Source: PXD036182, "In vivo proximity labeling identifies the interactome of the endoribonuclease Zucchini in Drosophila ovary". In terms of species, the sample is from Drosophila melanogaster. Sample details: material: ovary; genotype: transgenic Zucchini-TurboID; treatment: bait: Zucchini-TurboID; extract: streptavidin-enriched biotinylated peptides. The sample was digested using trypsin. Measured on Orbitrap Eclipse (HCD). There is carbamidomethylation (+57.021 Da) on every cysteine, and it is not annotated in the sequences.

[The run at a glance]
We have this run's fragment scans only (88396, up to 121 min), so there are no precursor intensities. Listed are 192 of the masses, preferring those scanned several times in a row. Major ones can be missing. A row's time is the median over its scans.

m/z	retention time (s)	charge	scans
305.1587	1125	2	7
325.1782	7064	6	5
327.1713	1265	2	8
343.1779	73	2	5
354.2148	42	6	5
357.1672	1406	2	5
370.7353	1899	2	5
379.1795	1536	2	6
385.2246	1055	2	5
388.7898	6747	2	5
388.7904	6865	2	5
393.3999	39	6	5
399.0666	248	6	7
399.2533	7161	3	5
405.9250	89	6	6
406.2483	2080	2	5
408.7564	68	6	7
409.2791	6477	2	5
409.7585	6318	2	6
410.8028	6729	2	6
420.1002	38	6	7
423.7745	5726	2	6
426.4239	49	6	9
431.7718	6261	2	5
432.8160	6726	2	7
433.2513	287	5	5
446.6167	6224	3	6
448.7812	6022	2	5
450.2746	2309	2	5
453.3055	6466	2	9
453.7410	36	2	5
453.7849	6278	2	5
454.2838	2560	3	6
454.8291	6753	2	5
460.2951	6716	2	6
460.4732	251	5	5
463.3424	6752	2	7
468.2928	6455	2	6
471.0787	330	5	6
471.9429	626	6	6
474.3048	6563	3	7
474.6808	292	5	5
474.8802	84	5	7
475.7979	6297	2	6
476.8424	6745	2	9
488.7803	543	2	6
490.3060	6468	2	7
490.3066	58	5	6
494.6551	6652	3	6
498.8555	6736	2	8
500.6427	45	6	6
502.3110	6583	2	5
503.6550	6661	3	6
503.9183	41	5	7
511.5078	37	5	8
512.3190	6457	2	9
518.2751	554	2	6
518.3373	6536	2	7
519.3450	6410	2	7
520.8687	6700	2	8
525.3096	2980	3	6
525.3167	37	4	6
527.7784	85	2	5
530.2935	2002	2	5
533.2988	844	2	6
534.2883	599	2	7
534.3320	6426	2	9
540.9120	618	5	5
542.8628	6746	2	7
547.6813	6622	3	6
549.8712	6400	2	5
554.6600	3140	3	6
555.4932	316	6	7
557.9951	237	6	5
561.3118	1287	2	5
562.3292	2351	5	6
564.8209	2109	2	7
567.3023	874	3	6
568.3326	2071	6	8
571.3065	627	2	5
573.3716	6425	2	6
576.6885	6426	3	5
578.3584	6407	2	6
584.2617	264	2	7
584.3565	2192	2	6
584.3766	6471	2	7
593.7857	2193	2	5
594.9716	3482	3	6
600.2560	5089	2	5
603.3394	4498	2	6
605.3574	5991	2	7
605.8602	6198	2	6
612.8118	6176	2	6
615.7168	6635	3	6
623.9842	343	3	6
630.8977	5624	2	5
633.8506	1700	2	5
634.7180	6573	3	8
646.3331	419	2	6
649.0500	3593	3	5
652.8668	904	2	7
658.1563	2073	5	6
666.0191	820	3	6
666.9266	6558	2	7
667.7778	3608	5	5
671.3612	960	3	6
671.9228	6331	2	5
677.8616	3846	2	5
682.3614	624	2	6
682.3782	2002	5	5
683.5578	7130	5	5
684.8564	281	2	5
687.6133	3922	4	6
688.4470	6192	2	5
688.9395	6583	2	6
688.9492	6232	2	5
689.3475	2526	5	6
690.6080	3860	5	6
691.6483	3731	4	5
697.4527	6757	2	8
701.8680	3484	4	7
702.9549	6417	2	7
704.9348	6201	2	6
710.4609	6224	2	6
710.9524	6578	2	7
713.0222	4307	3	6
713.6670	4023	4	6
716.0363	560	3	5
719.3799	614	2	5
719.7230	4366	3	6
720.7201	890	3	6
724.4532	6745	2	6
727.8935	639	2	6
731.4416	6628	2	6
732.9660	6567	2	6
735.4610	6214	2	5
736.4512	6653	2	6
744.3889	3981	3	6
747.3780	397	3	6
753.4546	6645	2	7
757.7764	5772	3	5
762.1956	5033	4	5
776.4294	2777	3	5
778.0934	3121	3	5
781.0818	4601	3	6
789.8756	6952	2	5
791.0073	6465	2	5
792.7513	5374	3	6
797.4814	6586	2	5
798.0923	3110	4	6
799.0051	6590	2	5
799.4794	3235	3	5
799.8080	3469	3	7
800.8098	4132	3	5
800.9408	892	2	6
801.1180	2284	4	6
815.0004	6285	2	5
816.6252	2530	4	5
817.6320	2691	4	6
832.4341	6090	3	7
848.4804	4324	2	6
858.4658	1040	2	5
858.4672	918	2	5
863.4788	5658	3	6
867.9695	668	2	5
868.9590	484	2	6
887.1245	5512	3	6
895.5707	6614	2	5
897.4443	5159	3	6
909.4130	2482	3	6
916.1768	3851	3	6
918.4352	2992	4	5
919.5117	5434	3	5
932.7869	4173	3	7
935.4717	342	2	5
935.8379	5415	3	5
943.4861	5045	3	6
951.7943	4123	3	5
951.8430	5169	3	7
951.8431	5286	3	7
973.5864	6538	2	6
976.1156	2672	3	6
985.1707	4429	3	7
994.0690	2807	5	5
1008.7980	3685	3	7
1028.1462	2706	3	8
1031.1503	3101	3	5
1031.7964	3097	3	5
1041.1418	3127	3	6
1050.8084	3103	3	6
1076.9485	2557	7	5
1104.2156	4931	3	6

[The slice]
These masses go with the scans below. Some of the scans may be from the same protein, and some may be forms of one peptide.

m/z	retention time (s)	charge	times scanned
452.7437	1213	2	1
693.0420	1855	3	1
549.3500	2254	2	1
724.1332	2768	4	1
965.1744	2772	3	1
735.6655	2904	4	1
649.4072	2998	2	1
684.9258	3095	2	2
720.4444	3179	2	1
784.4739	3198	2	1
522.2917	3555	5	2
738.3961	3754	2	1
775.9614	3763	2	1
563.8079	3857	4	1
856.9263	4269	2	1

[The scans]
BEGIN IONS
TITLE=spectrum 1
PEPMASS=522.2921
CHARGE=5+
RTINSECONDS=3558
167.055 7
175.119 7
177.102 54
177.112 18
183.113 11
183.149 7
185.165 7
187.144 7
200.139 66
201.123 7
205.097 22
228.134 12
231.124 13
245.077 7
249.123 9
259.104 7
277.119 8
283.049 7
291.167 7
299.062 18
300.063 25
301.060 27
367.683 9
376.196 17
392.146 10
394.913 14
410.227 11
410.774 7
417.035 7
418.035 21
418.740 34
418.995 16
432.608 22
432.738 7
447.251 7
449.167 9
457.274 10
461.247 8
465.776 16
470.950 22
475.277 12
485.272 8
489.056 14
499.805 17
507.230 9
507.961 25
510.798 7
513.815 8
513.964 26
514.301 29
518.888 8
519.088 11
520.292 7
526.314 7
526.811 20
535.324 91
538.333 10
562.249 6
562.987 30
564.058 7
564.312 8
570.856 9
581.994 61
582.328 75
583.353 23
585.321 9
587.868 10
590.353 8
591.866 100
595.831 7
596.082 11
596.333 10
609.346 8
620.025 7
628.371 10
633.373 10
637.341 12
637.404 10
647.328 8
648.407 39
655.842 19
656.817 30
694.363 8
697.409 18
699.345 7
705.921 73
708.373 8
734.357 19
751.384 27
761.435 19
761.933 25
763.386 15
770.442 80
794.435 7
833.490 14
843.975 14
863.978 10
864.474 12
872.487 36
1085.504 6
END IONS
Fragment matches:
y1 175.119
internal GF-CO 177.102
a2 200.139
internal GF 205.097
b2 228.134
internal ED 245.077
internal FE-CO 249.123
internal SGN 259.104
internal FE 277.119
b7-NH3²⁺ 367.683
b7²⁺ 376.196
internal FED 392.146
y10³⁺ 394.913
y11³⁺ 432.608
b8²⁺ 432.738
internal GFED 449.167
b9²⁺ 461.247
y12³⁺ 470.950
b4-H2O 475.277
y8²⁺ 499.805
y13³⁺ 513.964
y13³⁺ iso1 514.301
prec-NH3⁵⁺ 518.888
prec-NH3⁵⁺ iso1 519.088
y9-NH3²⁺ 526.811
y9²⁺ 535.324
y14³⁺ 562.987
y15³⁺ 581.994
y15³⁺ iso1 582.328
y10-NH3²⁺ 583.353
y10²⁺ 591.866
a6 609.346
b6 637.341
y11²⁺ 648.407
b12²⁺ 656.817
y12-NH3²⁺ 697.409
y12²⁺ 705.921
b7-NH3 734.357
b7 751.384
y13-H2O²⁺ 761.435
y13-NH3²⁺ 761.933
y13²⁺ 770.442
y14²⁺ 843.975
y15-NH3²⁺ 863.978
b8 864.474
y15²⁺ 872.487
Best hit: NIKHSGNIGFEDILAIARVMRPR
P(correct): 99%
Also possible: nothing close
From: Large ribosomal subunit protein uL11 (RpL12, Q4V5X9)

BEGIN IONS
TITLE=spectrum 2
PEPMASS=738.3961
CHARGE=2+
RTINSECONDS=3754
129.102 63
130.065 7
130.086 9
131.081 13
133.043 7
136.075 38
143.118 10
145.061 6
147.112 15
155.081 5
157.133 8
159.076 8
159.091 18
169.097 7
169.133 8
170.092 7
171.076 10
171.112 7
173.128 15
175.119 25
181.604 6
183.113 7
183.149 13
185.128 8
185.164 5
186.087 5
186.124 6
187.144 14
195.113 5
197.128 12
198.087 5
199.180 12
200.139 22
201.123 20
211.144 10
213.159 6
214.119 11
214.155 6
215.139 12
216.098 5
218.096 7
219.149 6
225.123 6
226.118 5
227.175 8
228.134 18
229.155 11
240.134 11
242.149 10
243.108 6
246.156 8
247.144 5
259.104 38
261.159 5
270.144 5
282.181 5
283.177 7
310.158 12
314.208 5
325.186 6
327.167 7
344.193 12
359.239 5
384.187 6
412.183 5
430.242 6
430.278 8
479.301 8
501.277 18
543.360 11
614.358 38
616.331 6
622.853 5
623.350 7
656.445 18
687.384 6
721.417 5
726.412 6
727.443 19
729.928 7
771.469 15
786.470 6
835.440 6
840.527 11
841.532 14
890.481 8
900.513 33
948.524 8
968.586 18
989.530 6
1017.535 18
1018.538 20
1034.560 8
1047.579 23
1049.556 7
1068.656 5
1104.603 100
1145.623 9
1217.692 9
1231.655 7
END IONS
Fragment matches:
b2 145.061
y1 175.119
y2 246.156
b3 259.104
y3 359.239
b5-NH3 412.183
y4 430.278
y5 543.360
y6 656.445
y7 771.469
y8 900.513
y9 1047.579
y10 1104.603
y11 1217.692
Best hit: SGNIGFEDILAIAR
P(correct): 99%
Also possible: nothing close
From: Large ribosomal subunit protein uL11 (RpL12, Q4V5X9)

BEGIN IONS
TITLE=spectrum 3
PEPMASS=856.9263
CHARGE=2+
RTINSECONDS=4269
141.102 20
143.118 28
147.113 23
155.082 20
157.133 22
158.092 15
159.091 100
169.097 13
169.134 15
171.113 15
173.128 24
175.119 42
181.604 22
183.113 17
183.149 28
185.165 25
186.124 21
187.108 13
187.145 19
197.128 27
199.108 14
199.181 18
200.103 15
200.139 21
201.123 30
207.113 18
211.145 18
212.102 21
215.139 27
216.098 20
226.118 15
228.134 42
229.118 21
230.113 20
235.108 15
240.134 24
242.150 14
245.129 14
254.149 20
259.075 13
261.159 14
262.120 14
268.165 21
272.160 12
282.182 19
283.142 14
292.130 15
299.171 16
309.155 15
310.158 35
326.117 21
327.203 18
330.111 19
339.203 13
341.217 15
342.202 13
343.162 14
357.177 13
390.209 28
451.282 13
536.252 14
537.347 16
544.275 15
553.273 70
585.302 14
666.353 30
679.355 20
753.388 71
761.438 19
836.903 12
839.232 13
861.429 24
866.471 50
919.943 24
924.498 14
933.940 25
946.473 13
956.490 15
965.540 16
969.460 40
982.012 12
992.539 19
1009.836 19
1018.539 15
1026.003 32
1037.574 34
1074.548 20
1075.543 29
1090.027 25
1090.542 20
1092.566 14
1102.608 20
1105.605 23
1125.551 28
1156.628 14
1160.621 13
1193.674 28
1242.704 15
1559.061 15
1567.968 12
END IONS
Fragment matches: none made
Best hit: unknown

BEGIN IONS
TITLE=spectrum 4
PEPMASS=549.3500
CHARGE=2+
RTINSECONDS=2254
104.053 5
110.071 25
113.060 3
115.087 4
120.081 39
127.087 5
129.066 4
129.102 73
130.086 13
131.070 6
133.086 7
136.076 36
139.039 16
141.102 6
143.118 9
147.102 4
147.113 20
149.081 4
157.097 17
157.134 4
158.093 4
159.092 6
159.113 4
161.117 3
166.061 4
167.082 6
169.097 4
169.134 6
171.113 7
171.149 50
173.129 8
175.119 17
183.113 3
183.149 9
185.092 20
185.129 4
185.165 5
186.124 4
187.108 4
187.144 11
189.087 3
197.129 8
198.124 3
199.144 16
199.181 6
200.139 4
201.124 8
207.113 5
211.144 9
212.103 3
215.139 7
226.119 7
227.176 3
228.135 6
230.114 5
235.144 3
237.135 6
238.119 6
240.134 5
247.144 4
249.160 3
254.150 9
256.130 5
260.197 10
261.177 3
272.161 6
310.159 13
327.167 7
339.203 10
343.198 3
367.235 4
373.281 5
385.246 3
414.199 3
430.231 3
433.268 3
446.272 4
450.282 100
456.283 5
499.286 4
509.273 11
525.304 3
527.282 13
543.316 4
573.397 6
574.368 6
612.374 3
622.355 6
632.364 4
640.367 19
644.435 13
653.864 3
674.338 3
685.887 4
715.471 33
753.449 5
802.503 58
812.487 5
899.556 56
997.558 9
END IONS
Fragment matches:
y1-H2O 129.102
y1-NH3 130.086
y1 147.113
a2 171.149
b2 199.144
internal SAA-H2O 212.103
internal SAA 230.114
internal PSA-H2O 238.119
internal ASL-H2O 254.150
internal PSA 256.130
y2 260.197
internal ASL 272.161
internal PSAA 327.167
internal AASL 343.198
y3 373.281
internal ASLI 385.246
internal PSAAS 414.199
y9²⁺ 450.282
b6 525.304
internal PSAASL 527.282
y5 573.397
y6 644.435
y7 715.471
y8 802.503
y9 899.556
Best hit: VVPSAASLIIK
P(correct): 99%
Also possible: nothing close
From: Large ribosomal subunit protein uL11 (RpL12, Q4V5X9)

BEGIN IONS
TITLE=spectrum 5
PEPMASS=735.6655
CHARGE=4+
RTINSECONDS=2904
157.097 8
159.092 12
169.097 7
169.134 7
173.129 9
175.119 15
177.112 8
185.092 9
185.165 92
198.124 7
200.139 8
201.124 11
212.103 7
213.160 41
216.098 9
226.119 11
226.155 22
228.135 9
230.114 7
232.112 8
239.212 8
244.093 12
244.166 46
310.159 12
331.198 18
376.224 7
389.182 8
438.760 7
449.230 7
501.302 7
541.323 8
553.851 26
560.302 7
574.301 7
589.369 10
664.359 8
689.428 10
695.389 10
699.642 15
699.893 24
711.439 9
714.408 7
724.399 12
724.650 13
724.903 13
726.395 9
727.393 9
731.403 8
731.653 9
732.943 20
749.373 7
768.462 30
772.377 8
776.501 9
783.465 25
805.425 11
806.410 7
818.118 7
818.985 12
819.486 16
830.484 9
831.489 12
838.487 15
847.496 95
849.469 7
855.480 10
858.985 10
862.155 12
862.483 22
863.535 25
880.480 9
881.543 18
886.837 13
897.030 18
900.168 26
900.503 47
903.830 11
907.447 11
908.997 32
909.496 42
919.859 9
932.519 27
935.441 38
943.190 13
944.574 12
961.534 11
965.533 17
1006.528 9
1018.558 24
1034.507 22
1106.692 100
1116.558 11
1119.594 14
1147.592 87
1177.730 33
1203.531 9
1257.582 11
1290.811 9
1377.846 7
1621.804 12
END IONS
Fragment matches:
y3-H2O²⁺ 157.097
internal AP 169.097
internal SL-CO 173.129
internal SP 185.092
a2 185.165
internal SL 201.124
internal GAT-H2O 212.103
b2 213.160
y2-H2O 226.155
internal VGA 228.135
internal GAT 230.114
internal GGE 244.093
y2 244.166
y3 331.198
b3 376.224
y5 501.302
y11²⁺ 553.851
b10²⁺ 574.301
y12²⁺ 589.369
y14²⁺ 689.428
y7 711.439
prec-NH3⁴⁺ 731.403
prec-NH3⁴⁺ iso1 731.653
y15²⁺ 732.943
y8 768.462
y16²⁺ 783.465
y17²⁺ 818.985
y17²⁺ iso1 819.486
y18-H2O²⁺ 838.487
y18²⁺ 847.496
y26³⁺ 855.480
y9-H2O 863.535
y9 881.543
y19²⁺ 897.030
b8 961.534
b9 1018.558
y11 1106.692
a10 1119.594
b10 1147.592
y12 1177.730
y13 1290.811
y14 1377.846
Best hit: LVYLRCVGGEVGATSSLAPKIGPLGLSPK
P(correct): 99%
Also possible: nothing close
From: Large ribosomal subunit protein uL11 (RpL12, Q4V5X9)

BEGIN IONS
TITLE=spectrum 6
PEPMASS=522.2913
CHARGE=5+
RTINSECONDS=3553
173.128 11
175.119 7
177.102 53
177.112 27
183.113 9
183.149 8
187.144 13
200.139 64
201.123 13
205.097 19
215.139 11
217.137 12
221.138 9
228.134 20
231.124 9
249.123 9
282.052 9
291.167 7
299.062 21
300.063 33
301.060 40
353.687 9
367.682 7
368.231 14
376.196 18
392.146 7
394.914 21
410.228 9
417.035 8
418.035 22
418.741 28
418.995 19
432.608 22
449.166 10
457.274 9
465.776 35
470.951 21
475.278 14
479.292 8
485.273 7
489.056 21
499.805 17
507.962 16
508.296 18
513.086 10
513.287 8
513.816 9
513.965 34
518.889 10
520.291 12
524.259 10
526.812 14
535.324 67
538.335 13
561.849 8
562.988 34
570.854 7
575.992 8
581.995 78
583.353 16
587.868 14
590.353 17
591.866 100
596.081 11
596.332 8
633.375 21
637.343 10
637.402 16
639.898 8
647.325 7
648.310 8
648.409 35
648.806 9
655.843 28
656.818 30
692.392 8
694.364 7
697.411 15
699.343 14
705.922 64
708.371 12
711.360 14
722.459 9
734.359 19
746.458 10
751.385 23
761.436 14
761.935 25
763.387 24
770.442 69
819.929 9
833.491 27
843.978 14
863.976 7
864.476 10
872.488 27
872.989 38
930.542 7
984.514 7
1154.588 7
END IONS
The same precursor as scan 1 and at about the same time. Recurring here: scan 1's y12²⁺, y12³⁺, y13²⁺, y13³⁺, y14²⁺, y14³⁺, y15²⁺ and y15³⁺.
Fragment matches:
y1 175.119
internal GF-CO 177.102
a2 200.139
internal GF 205.097
b2 228.134
b7-NH3²⁺ 367.682
b7²⁺ 376.196
internal FED 392.146
y10³⁺ 394.914
y11³⁺ 432.608
internal GFED 449.166
y12³⁺ 470.951
b4-H2O 475.278
y8²⁺ 499.805
y13³⁺ 513.965
prec-NH3⁵⁺ 518.889
y9-NH3²⁺ 526.812
y9²⁺ 535.324
y14³⁺ 562.988
y15³⁺ 581.995
y10-NH3²⁺ 583.353
y10²⁺ 591.866
b6 637.343
y11-NH3²⁺ 639.898
b12-NH3²⁺ 648.310
y11²⁺ 648.409
b12-NH3²⁺ iso1 648.806
b12²⁺ 656.818
y12-NH3²⁺ 697.411
y12²⁺ 705.922
b7-NH3 734.359
b7 751.385
y13-H2O²⁺ 761.436
y13-NH3²⁺ 761.935
y13²⁺ 770.442
y14²⁺ 843.978
y15-NH3²⁺ 863.976
b8 864.476
y15²⁺ 872.488
y15²⁺ iso1 872.989
Best hit: NIKHSGNIGFEDILAIARVMRPR
P(correct): 99%
Also possible: nothing close
From: Large ribosomal subunit protein uL11 (RpL12, Q4V5X9)

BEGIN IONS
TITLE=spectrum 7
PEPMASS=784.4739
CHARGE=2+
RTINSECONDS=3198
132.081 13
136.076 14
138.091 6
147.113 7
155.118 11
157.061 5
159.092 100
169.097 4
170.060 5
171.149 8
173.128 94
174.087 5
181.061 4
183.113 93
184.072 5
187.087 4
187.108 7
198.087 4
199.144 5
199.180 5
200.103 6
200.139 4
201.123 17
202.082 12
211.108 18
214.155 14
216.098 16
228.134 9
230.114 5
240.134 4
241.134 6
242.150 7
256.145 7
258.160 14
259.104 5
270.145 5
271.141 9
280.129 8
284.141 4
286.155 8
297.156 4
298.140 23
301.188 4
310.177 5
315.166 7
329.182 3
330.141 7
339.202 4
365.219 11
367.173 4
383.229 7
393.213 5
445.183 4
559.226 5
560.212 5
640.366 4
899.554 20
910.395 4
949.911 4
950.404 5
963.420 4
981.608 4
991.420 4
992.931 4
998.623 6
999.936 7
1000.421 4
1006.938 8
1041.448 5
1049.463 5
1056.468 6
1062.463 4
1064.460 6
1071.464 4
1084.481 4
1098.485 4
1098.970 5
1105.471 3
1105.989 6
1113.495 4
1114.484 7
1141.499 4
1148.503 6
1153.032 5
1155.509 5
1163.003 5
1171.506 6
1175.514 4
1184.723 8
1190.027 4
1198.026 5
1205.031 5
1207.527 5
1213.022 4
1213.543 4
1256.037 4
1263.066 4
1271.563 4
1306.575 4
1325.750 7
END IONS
Fragment matches:
y1 147.113
b2 200.103
b3 271.141
y9 899.554
y10 998.623
y12 1184.723
Best hit: QAAISVVPSAASLIIK
P(correct): 85%
Also possible: nothing close
From: Large ribosomal subunit protein uL11 (RpL12, Q4V5X9)

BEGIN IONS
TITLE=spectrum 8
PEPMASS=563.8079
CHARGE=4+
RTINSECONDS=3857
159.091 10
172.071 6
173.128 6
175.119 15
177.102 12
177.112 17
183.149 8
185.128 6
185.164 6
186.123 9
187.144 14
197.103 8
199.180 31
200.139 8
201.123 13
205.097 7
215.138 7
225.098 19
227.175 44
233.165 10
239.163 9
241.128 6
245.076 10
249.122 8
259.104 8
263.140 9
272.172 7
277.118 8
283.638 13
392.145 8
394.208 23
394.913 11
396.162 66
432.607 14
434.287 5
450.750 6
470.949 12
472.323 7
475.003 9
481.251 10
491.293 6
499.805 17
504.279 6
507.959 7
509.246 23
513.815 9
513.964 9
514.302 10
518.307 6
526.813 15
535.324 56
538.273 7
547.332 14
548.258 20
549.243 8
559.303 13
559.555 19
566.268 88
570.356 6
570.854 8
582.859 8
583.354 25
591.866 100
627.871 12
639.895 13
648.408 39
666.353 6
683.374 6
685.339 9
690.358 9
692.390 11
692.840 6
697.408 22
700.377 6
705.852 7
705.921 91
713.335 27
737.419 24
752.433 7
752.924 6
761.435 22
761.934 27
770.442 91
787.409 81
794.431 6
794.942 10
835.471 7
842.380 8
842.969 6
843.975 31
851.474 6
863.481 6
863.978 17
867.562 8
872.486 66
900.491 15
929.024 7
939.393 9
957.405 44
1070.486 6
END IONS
Against scan 6, the neutral mass is about 355.22 Da lighter. The peaks in common include that scan's y11²⁺, y11³⁺, y12²⁺, y12³⁺, y13²⁺, y13³⁺, y14²⁺ and y15²⁺. Shifted by that mass: that scan's b7 to 396.162 (b4 here), b8 to 509.246 (b5 here).
Fragment matches:
internal GN 172.071
y1 175.119
internal GF-CO 177.102
internal LA 185.128
a2 197.103
internal IL-CO 199.180
internal GF 205.097
b2 225.098
internal IL 227.175
internal ED 245.076
internal FE-CO 249.122
internal SGN 259.104
y2 272.172
internal FE 277.118
b6²⁺ 283.638
internal FED 392.145
y10³⁺ 394.913
b4 396.162
y11³⁺ 432.607
y12³⁺ 470.949
a5 481.251
y8-NH3²⁺ 491.293
y8²⁺ 499.805
b5 509.246
y13³⁺ 513.964
y13³⁺ iso1 514.302
y9-NH3²⁺ 526.813
y9²⁺ 535.324
a6 538.273
b6-H2O 548.258
b6-NH3 549.243
prec-NH3⁴⁺ 559.555
b6 566.268
y10-NH3²⁺ 583.354
y10²⁺ 591.866
y11-NH3²⁺ 639.895
y11²⁺ 648.408
a7 685.339
y12-NH3²⁺ 697.408
y12²⁺ 705.921
b7 713.335
y13-H2O²⁺ 761.435
y13-NH3²⁺ 761.934
y13²⁺ 770.442
y14-NH3²⁺ 835.471
b8 842.380
y14²⁺ 843.975
y15-H2O²⁺ 863.481
y15-NH3²⁺ 863.978
y15²⁺ 872.486
y16²⁺ 929.024
b9-H2O 939.393
b9 957.405
b10 1070.486
Best hit: HSGNIGFEDILAIARVMRPR
P(correct): 99%
Also possible: nothing close
From: Large ribosomal subunit protein uL11 (RpL12, Q4V5X9)

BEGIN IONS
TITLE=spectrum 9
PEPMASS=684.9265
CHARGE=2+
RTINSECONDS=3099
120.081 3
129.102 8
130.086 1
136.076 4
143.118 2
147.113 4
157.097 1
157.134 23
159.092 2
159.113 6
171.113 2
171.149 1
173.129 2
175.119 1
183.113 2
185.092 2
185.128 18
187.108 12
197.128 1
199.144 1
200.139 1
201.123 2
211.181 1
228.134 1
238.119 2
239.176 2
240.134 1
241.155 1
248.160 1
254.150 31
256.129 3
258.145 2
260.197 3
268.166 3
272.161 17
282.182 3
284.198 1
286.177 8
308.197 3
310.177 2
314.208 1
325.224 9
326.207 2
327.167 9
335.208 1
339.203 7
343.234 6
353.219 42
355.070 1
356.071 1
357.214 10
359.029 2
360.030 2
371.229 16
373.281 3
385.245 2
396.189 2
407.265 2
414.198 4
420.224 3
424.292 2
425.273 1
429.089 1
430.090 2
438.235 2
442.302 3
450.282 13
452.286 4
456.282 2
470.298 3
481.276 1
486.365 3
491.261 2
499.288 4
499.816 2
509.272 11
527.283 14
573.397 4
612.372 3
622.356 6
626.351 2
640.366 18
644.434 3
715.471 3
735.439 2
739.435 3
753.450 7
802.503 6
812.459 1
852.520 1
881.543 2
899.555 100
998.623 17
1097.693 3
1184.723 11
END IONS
Compared with scan 7, the neutral mass is about 199.09 Da lighter. Shared peaks include that scan's y1, y9, y10 and y12.
Fragment matches:
y1-H2O 129.102
y1-NH3 130.086
y1 147.113
internal PS-CO 157.097
a2 157.134
internal SV-CO 159.113
internal VV-CO 171.149
internal IS-CO 173.129
internal IS-H2O 183.113
internal PS 185.092
b2 185.128
internal SV 187.108
internal VP 197.128
internal VV 199.144
internal IS 201.123
internal PSA-H2O 238.119
b3-H2O 254.150
internal PSA 256.129
y2 260.197
internal SVV-H2O 268.166
b3 272.161
internal SVV 286.177
internal SLI 314.208
internal PSAA 327.167
a4 343.234
b4-H2O 353.219
b4 371.229
y3 373.281
internal ASLI 385.245
internal PSAAS 414.198
a5 442.302
y9²⁺ 450.282
b5-H2O 452.286
b5 470.298
y4 486.365
y10²⁺ 499.816
internal PSAASL 527.283
y5 573.397
y6 644.434
y7 715.471
y8 802.503
y9-H2O 881.543
y9 899.555
y10 998.623
y11 1097.693
y12 1184.723
Best hit: AISVVPSAASLIIK
P(correct): 99%
Also possible: nothing close
From: Large ribosomal subunit protein uL11 (RpL12, Q4V5X9)

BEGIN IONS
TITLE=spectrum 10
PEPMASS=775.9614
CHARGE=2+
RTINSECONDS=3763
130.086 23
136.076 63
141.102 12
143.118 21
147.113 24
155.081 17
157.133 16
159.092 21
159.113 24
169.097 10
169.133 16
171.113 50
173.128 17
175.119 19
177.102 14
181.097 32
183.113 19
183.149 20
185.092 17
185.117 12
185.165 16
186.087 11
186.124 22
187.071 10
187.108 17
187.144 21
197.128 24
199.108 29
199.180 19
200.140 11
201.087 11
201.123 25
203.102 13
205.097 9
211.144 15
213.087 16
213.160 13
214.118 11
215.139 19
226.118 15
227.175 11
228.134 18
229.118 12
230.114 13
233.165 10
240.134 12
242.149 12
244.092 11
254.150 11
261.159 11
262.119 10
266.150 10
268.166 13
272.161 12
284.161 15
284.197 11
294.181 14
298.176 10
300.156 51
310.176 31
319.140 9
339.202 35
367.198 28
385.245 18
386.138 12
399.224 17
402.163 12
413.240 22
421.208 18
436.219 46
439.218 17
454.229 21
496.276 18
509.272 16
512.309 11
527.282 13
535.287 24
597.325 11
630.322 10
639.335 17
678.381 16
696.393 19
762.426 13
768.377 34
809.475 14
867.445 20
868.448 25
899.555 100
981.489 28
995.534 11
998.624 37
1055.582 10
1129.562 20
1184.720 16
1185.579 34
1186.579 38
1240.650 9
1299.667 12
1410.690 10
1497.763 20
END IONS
Against scan 7, the neutral mass is about 17.02 Da lighter. Shared peaks include scan 7's y1, y9, y10 and y12.
Fragment matches:
y1-NH3 130.086
y1 147.113
a2 155.081
a3 226.118
a4 339.202
b4 367.198
b5-H2O 436.219
b5 454.229
b6-H2O 535.287
y9 899.555
y10 998.624
y12 1184.720
Best hit: (pyro)-QAAISVVPSAASLIIK
P(correct): 90%
Also possible: nothing close
From: Large ribosomal subunit protein uL11 (RpL12, Q4V5X9)
Further peaks fit a co-eluting peptide: LGEIVTTIPTIGFNVETVEYK, 3+, precursor 775.09. Ions: b2 171.113, b3 300.156, y2 310.176, b4 413.240, y3 439.218, b5 512.309, y5 639.335, y6 768.377, y7 867.445, y8 981.489, y10 1185.579

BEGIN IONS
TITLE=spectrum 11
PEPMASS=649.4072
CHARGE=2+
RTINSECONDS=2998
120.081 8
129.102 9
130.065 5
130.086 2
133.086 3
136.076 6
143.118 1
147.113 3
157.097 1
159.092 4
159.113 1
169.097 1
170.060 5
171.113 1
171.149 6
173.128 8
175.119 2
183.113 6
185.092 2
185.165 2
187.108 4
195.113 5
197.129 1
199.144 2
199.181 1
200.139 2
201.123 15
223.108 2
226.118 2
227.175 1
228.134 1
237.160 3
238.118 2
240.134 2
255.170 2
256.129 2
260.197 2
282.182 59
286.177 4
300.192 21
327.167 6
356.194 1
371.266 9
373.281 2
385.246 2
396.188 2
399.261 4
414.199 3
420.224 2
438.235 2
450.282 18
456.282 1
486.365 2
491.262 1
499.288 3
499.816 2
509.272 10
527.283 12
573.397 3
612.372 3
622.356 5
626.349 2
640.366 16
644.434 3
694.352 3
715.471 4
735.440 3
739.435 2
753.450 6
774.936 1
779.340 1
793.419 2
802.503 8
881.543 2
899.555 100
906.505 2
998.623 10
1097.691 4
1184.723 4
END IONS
Against scan 9, this peptide measures about 71.04 Da lighter. Shared peaks include that scan's y7, y8, y9, y9²⁺, y10, y10²⁺, y11 and y12. Moved by the same mass: that scan's b3 to 201.123 (b2 here), b4 to 300.192 (b3 here), b5 to 399.261 (b4 here).
Fragment matches:
y1-H2O 129.102
y1-NH3 130.086
y1 147.113
internal PS-CO 157.097
internal SV-CO 159.113
internal SV-H2O 169.097
internal VV-CO 171.149
a2 173.128
b2-H2O 183.113
internal PS 185.092
internal SV 187.108
internal VP 197.129
internal VV 199.144
internal LI-CO 199.181
b2 201.123
internal LI 227.175
internal PSA-H2O 238.118
internal PSA 256.129
y2 260.197
b3-H2O 282.182
internal SVV 286.177
b3 300.192
internal PSAA 327.167
a4 371.266
y3 373.281
internal ASLI 385.246
b4 399.261
internal PSAAS 414.199
y9²⁺ 450.282
y4 486.365
y10²⁺ 499.816
internal PSAASL 527.283
y5 573.397
y6 644.434
y7 715.471
y8 802.503
y9-H2O 881.543
y9 899.555
y10 998.623
y11 1097.691
y12 1184.723
Best hit: ISVVPSAASLIIK
P(correct): 99%
Also possible: nothing close
From: Large ribosomal subunit protein uL11 (RpL12, Q4V5X9)

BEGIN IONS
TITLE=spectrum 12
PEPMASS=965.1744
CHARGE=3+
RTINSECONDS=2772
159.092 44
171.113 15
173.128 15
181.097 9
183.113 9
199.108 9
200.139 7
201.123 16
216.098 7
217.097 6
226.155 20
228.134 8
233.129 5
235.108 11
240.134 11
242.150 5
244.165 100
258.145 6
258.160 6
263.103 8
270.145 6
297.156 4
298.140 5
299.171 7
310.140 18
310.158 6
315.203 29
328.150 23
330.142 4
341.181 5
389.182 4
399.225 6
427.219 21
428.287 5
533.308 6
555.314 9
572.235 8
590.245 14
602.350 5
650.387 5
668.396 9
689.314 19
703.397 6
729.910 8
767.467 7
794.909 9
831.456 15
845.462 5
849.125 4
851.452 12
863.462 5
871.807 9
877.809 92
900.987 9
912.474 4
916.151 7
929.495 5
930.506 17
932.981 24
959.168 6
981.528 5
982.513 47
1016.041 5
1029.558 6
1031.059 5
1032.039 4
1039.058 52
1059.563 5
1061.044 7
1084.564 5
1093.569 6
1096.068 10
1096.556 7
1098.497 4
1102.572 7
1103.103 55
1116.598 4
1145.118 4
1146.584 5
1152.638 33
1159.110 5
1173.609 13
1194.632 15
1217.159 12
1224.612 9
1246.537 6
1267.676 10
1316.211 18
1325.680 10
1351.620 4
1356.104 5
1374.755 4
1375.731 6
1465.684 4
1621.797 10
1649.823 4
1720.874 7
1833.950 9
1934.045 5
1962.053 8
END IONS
Fragment matches:
internal PT-CO 171.113
internal SL-CO 173.128
internal PT-H2O 181.097
internal SL-H2O 183.113
internal PT 199.108
internal SL 201.123
y2-H2O 226.155
internal VGA 228.134
a2 235.108
y2 244.165
y5²⁺ 258.160
b2 263.103
internal PTE-H2O 310.140
y3 315.203
internal PTE 328.150
internal PTEV 427.219
y4 428.287
internal PTEVK 555.314
b5-H2O 572.235
b5 590.245
y6 602.350
internal PTEVKL 668.396
b6 689.314
y7 703.397
y16²⁺ 794.909
y9 831.456
y24³⁺ 845.462
y17²⁺ 851.452
y25³⁺ 877.809
b8-H2O 912.474
y26³⁺ 916.151
y18²⁺ 932.981
prec-H2O³⁺ 959.168
b9 1029.558
b18²⁺ 1032.039
y20²⁺ 1039.058
y11 1059.563
b20²⁺ 1096.068
y21²⁺ 1103.103
y12 1116.598
b21²⁺ 1146.584
y22²⁺ 1152.638
y13 1173.609
y23²⁺ 1217.159
b23-H2O²⁺ 1224.612
y24²⁺ 1267.676
y25²⁺ 1316.211
b25²⁺ 1325.680
Best hit: FDPTEVKLVYLRCVGGEVGATSSLAPK
P(correct): 99%
Also possible: nothing close
From: Large ribosomal subunit protein uL11 (RpL12, Q4V5X9)

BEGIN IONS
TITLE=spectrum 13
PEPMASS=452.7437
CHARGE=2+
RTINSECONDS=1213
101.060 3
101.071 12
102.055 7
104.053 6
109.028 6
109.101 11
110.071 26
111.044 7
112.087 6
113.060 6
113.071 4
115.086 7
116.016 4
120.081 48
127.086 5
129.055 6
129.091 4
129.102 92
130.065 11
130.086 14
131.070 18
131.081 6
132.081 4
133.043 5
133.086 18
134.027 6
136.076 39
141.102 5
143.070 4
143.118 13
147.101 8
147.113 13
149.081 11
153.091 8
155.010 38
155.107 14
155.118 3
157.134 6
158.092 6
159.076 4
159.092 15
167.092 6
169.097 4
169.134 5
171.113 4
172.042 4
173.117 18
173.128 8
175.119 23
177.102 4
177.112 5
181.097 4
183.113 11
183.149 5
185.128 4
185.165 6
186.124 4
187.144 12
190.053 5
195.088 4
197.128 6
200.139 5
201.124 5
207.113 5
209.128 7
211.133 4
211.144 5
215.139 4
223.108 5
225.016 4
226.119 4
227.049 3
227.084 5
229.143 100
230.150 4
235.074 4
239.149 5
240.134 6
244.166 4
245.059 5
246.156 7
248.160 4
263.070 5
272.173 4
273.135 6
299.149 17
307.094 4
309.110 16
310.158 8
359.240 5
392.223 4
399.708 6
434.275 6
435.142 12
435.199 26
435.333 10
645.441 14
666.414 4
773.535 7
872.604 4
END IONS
Fragment matches: none made
Best hit: not identified

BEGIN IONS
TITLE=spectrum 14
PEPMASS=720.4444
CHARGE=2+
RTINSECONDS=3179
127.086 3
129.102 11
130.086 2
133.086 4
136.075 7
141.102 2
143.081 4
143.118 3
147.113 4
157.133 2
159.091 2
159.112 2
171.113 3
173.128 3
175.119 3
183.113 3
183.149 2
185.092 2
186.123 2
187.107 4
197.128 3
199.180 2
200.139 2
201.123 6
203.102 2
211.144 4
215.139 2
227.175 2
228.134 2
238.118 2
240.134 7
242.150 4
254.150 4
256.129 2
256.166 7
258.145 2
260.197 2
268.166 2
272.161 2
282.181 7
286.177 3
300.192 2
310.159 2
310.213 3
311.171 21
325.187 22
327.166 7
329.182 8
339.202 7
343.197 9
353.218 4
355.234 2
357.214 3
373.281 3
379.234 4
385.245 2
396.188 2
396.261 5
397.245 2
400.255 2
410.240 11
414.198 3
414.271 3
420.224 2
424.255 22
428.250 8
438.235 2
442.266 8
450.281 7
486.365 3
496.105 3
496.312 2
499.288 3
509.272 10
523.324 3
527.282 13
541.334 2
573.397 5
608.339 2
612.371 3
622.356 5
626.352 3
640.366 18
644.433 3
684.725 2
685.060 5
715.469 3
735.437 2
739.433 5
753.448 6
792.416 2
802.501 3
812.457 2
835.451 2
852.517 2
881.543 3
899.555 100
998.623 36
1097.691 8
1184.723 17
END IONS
Compared with scan 9, the neutral mass is about 71.04 Da heavier. Shared peaks include scan 9's y6, y7, y8, y9, y9²⁺, y10, y11 and y12. Shifted by that mass: scan 9's b2 to 256.166 (b3 here), b3 to 343.197 (b4 here), b4 to 442.266 (b5 here), b5 to 541.334 (b6 here).
Fragment matches:
y1-H2O 129.102
y1-NH3 130.086
b2 143.081
y1 147.113
internal SV-CO 159.112
internal IS-CO 173.128
internal IS-H2O 183.113
internal PS 185.092
internal SV 187.107
internal VP 197.128
internal LI-CO 199.180
internal IS 201.123
internal LI 227.175
internal PSA-H2O 238.118
internal AIS-H2O 254.150
internal PSA 256.129
b3 256.166
y2 260.197
internal SVV-H2O 268.166
internal AIS 272.161
internal ISV-H2O 282.181
internal SVV 286.177
internal ISV 300.192
b4-H2O 325.187
internal PSAA 327.166
b4 343.197
y3 373.281
internal ASLI 385.245
internal PSAAS 414.198
a5 414.271
b5-H2O 424.255
b5 442.266
y9²⁺ 450.281
y4 486.365
b6-H2O 523.324
internal PSAASL 527.282
b6 541.334
y5 573.397
y6 644.433
y7 715.469
y8 802.501
y9-H2O 881.543
y9 899.555
y10 998.623
y11 1097.691
y12 1184.723
Best hit: AAISVVPSAASLIIK
P(correct): 99%
Also possible: nothing close
From: Large ribosomal subunit protein uL11 (RpL12, Q4V5X9)

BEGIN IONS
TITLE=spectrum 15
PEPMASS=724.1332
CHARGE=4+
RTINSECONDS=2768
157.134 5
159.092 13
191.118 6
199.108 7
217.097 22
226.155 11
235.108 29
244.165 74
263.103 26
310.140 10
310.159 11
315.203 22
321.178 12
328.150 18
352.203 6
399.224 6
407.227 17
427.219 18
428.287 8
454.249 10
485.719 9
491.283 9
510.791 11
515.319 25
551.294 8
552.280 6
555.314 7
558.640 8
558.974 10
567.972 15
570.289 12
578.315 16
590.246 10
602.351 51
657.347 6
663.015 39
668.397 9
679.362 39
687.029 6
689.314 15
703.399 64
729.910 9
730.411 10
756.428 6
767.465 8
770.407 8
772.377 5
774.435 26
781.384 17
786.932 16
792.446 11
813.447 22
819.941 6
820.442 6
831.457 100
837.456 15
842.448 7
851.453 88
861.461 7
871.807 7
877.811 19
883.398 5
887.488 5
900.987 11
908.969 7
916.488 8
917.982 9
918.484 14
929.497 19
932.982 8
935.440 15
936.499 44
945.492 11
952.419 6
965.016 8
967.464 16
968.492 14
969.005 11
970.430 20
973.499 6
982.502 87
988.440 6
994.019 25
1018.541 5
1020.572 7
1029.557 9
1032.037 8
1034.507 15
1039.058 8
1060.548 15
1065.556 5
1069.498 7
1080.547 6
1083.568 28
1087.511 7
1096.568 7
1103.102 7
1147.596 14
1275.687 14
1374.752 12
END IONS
The same neutral mass as scan 12, in a different charge state and at about the same time. Shared peaks include that scan's y6, y7, y9, y17²⁺, y18²⁺, y20²⁺, y21²⁺ and y25³⁺.
Fragment matches:
internal PT 199.108
y2-H2O 226.155
a2 235.108
y2 244.165
b2 263.103
internal PTE-H2O 310.140
y3 315.203
internal PTE 328.150
y7²⁺ 352.203
y9-H2O²⁺ 407.227
internal PTEV 427.219
y4 428.287
y5 515.319
internal PTEVK 555.314
y17³⁺ 567.972
b5 590.246
y6 602.351
internal PTEVKL 668.397
b6 689.314
y7 703.399
y8-H2O 756.428
y8 774.435
y9-H2O 813.447
y9 831.457
y17-H2O²⁺ 842.448
y17²⁺ 851.453
y25³⁺ 877.811
b16-H2O²⁺ 908.969
b16²⁺ 917.982
b16²⁺ iso1 918.484
y18²⁺ 932.982
b17-H2O²⁺ 973.499
b17²⁺ 982.502
b9 1029.557
b18²⁺ 1032.037
y20²⁺ 1039.058
b19²⁺ 1060.548
y21²⁺ 1103.102
Best hit: FDPTEVKLVYLRCVGGEVGATSSLAPK
P(correct): 98%
Also possible: nothing close
From: Large ribosomal subunit protein uL11 (RpL12, Q4V5X9)
Further peaks fit a co-eluting peptide: LAPGGHVGRFVIWTESAFAR, 3+, precursor 724.38. Ions: y5 551.294, y7 781.384, y8 967.464, y9 1080.547

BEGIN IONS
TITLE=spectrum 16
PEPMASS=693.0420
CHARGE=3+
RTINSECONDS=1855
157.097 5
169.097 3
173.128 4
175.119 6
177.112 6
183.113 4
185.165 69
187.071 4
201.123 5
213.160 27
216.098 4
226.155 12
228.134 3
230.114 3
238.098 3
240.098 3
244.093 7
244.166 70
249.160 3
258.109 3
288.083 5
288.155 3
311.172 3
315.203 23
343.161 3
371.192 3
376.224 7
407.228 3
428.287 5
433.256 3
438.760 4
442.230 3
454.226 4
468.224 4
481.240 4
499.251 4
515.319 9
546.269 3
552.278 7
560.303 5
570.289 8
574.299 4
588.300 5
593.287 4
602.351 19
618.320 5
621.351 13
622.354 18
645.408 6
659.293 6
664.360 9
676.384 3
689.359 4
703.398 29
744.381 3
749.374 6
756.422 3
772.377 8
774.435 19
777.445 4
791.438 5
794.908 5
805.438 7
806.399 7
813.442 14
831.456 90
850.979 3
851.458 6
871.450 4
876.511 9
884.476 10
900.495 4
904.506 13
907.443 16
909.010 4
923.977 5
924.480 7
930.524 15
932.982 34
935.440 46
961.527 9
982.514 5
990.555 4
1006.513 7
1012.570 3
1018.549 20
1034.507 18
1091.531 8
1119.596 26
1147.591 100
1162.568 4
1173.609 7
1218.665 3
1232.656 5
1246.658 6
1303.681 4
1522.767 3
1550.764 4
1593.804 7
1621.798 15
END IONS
Against scan 12, the neutral mass is about 816.40 Da lighter. Recurring here: that scan's y4, y6, y7, y9, y13, y16²⁺, y17²⁺ and y18²⁺. Shifted by that mass: scan 12's b9 to 213.160 (b2 here).
Fragment matches:
internal VG 157.097
internal AP 169.097
internal SL-CO 173.128
internal SL-H2O 183.113
a2 185.165
internal GE 187.071
internal SL 201.123
b2 213.160
y2-H2O 226.155
internal VGA 228.134
internal GAT 230.114
internal GGE 244.093
y2 244.166
y5-H2O²⁺ 249.160
internal SSL 288.155
y3 315.203
internal VGGE 343.161
b3 376.224
y9-H2O²⁺ 407.228
y4 428.287
internal YLR 433.256
y5 515.319
b10²⁺ 574.299
internal YLRC 593.287
y6 602.351
b5 645.408
y7 703.398
y8-H2O 756.422
y8 774.435
a6 777.445
y16²⁺ 794.908
b6 805.438
y9-H2O 813.442
y9 831.456
y17²⁺ 851.458
a7 876.511
b7 904.506
y18-H2O²⁺ 923.977
y18-H2O²⁺ iso1 924.480
y10 930.524
y18²⁺ 932.982
b8 961.527
y19²⁺ 982.514
a9 990.555
b9 1018.549
a10 1119.596
b10 1147.591
y13 1173.609
a11 1218.665
b11 1246.658
b12 1303.681
Best hit: LVYLRCVGGEVGATSSLAPK
P(correct): 99%
Also possible: nothing close
From: Large ribosomal subunit protein uL11 (RpL12, Q4V5X9)

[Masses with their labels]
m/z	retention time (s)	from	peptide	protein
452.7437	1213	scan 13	no label	-
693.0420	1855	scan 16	LVYLRCVGGEVGATSSLAPK	RpL12
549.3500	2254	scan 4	VVPSAASLIIK	RpL12
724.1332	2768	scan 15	FDPTEVKLVYLRCVGGEVGATSSLAPK	RpL12
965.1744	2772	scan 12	FDPTEVKLVYLRCVGGEVGATSSLAPK	RpL12
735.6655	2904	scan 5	LVYLRCVGGEVGATSSLAPKIGPLGLSPK	RpL12
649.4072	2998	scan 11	ISVVPSAASLIIK	RpL12
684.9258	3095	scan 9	AISVVPSAASLIIK	RpL12
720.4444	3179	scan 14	AAISVVPSAASLIIK	RpL12
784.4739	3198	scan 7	QAAISVVPSAASLIIK	RpL12
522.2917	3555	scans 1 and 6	NIKHSGNIGFEDILAIARVMRPR	RpL12
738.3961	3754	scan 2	SGNIGFEDILAIAR	RpL12
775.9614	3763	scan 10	(pyro)-QAAISVVPSAASLIIK	RpL12
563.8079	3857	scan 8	HSGNIGFEDILAIARVMRPR	RpL12
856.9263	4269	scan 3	no label	-

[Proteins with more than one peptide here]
- Scans 1, 2, 4, 5, 6, 7, 8, 9, 10, 11, 12, 14, 15 and 16: 11 peptides of Large ribosomal subunit protein uL11 (RpL12, Q4V5X9). These scans cover residues 147-182, 210-225 and 239-261 of its 307 residues.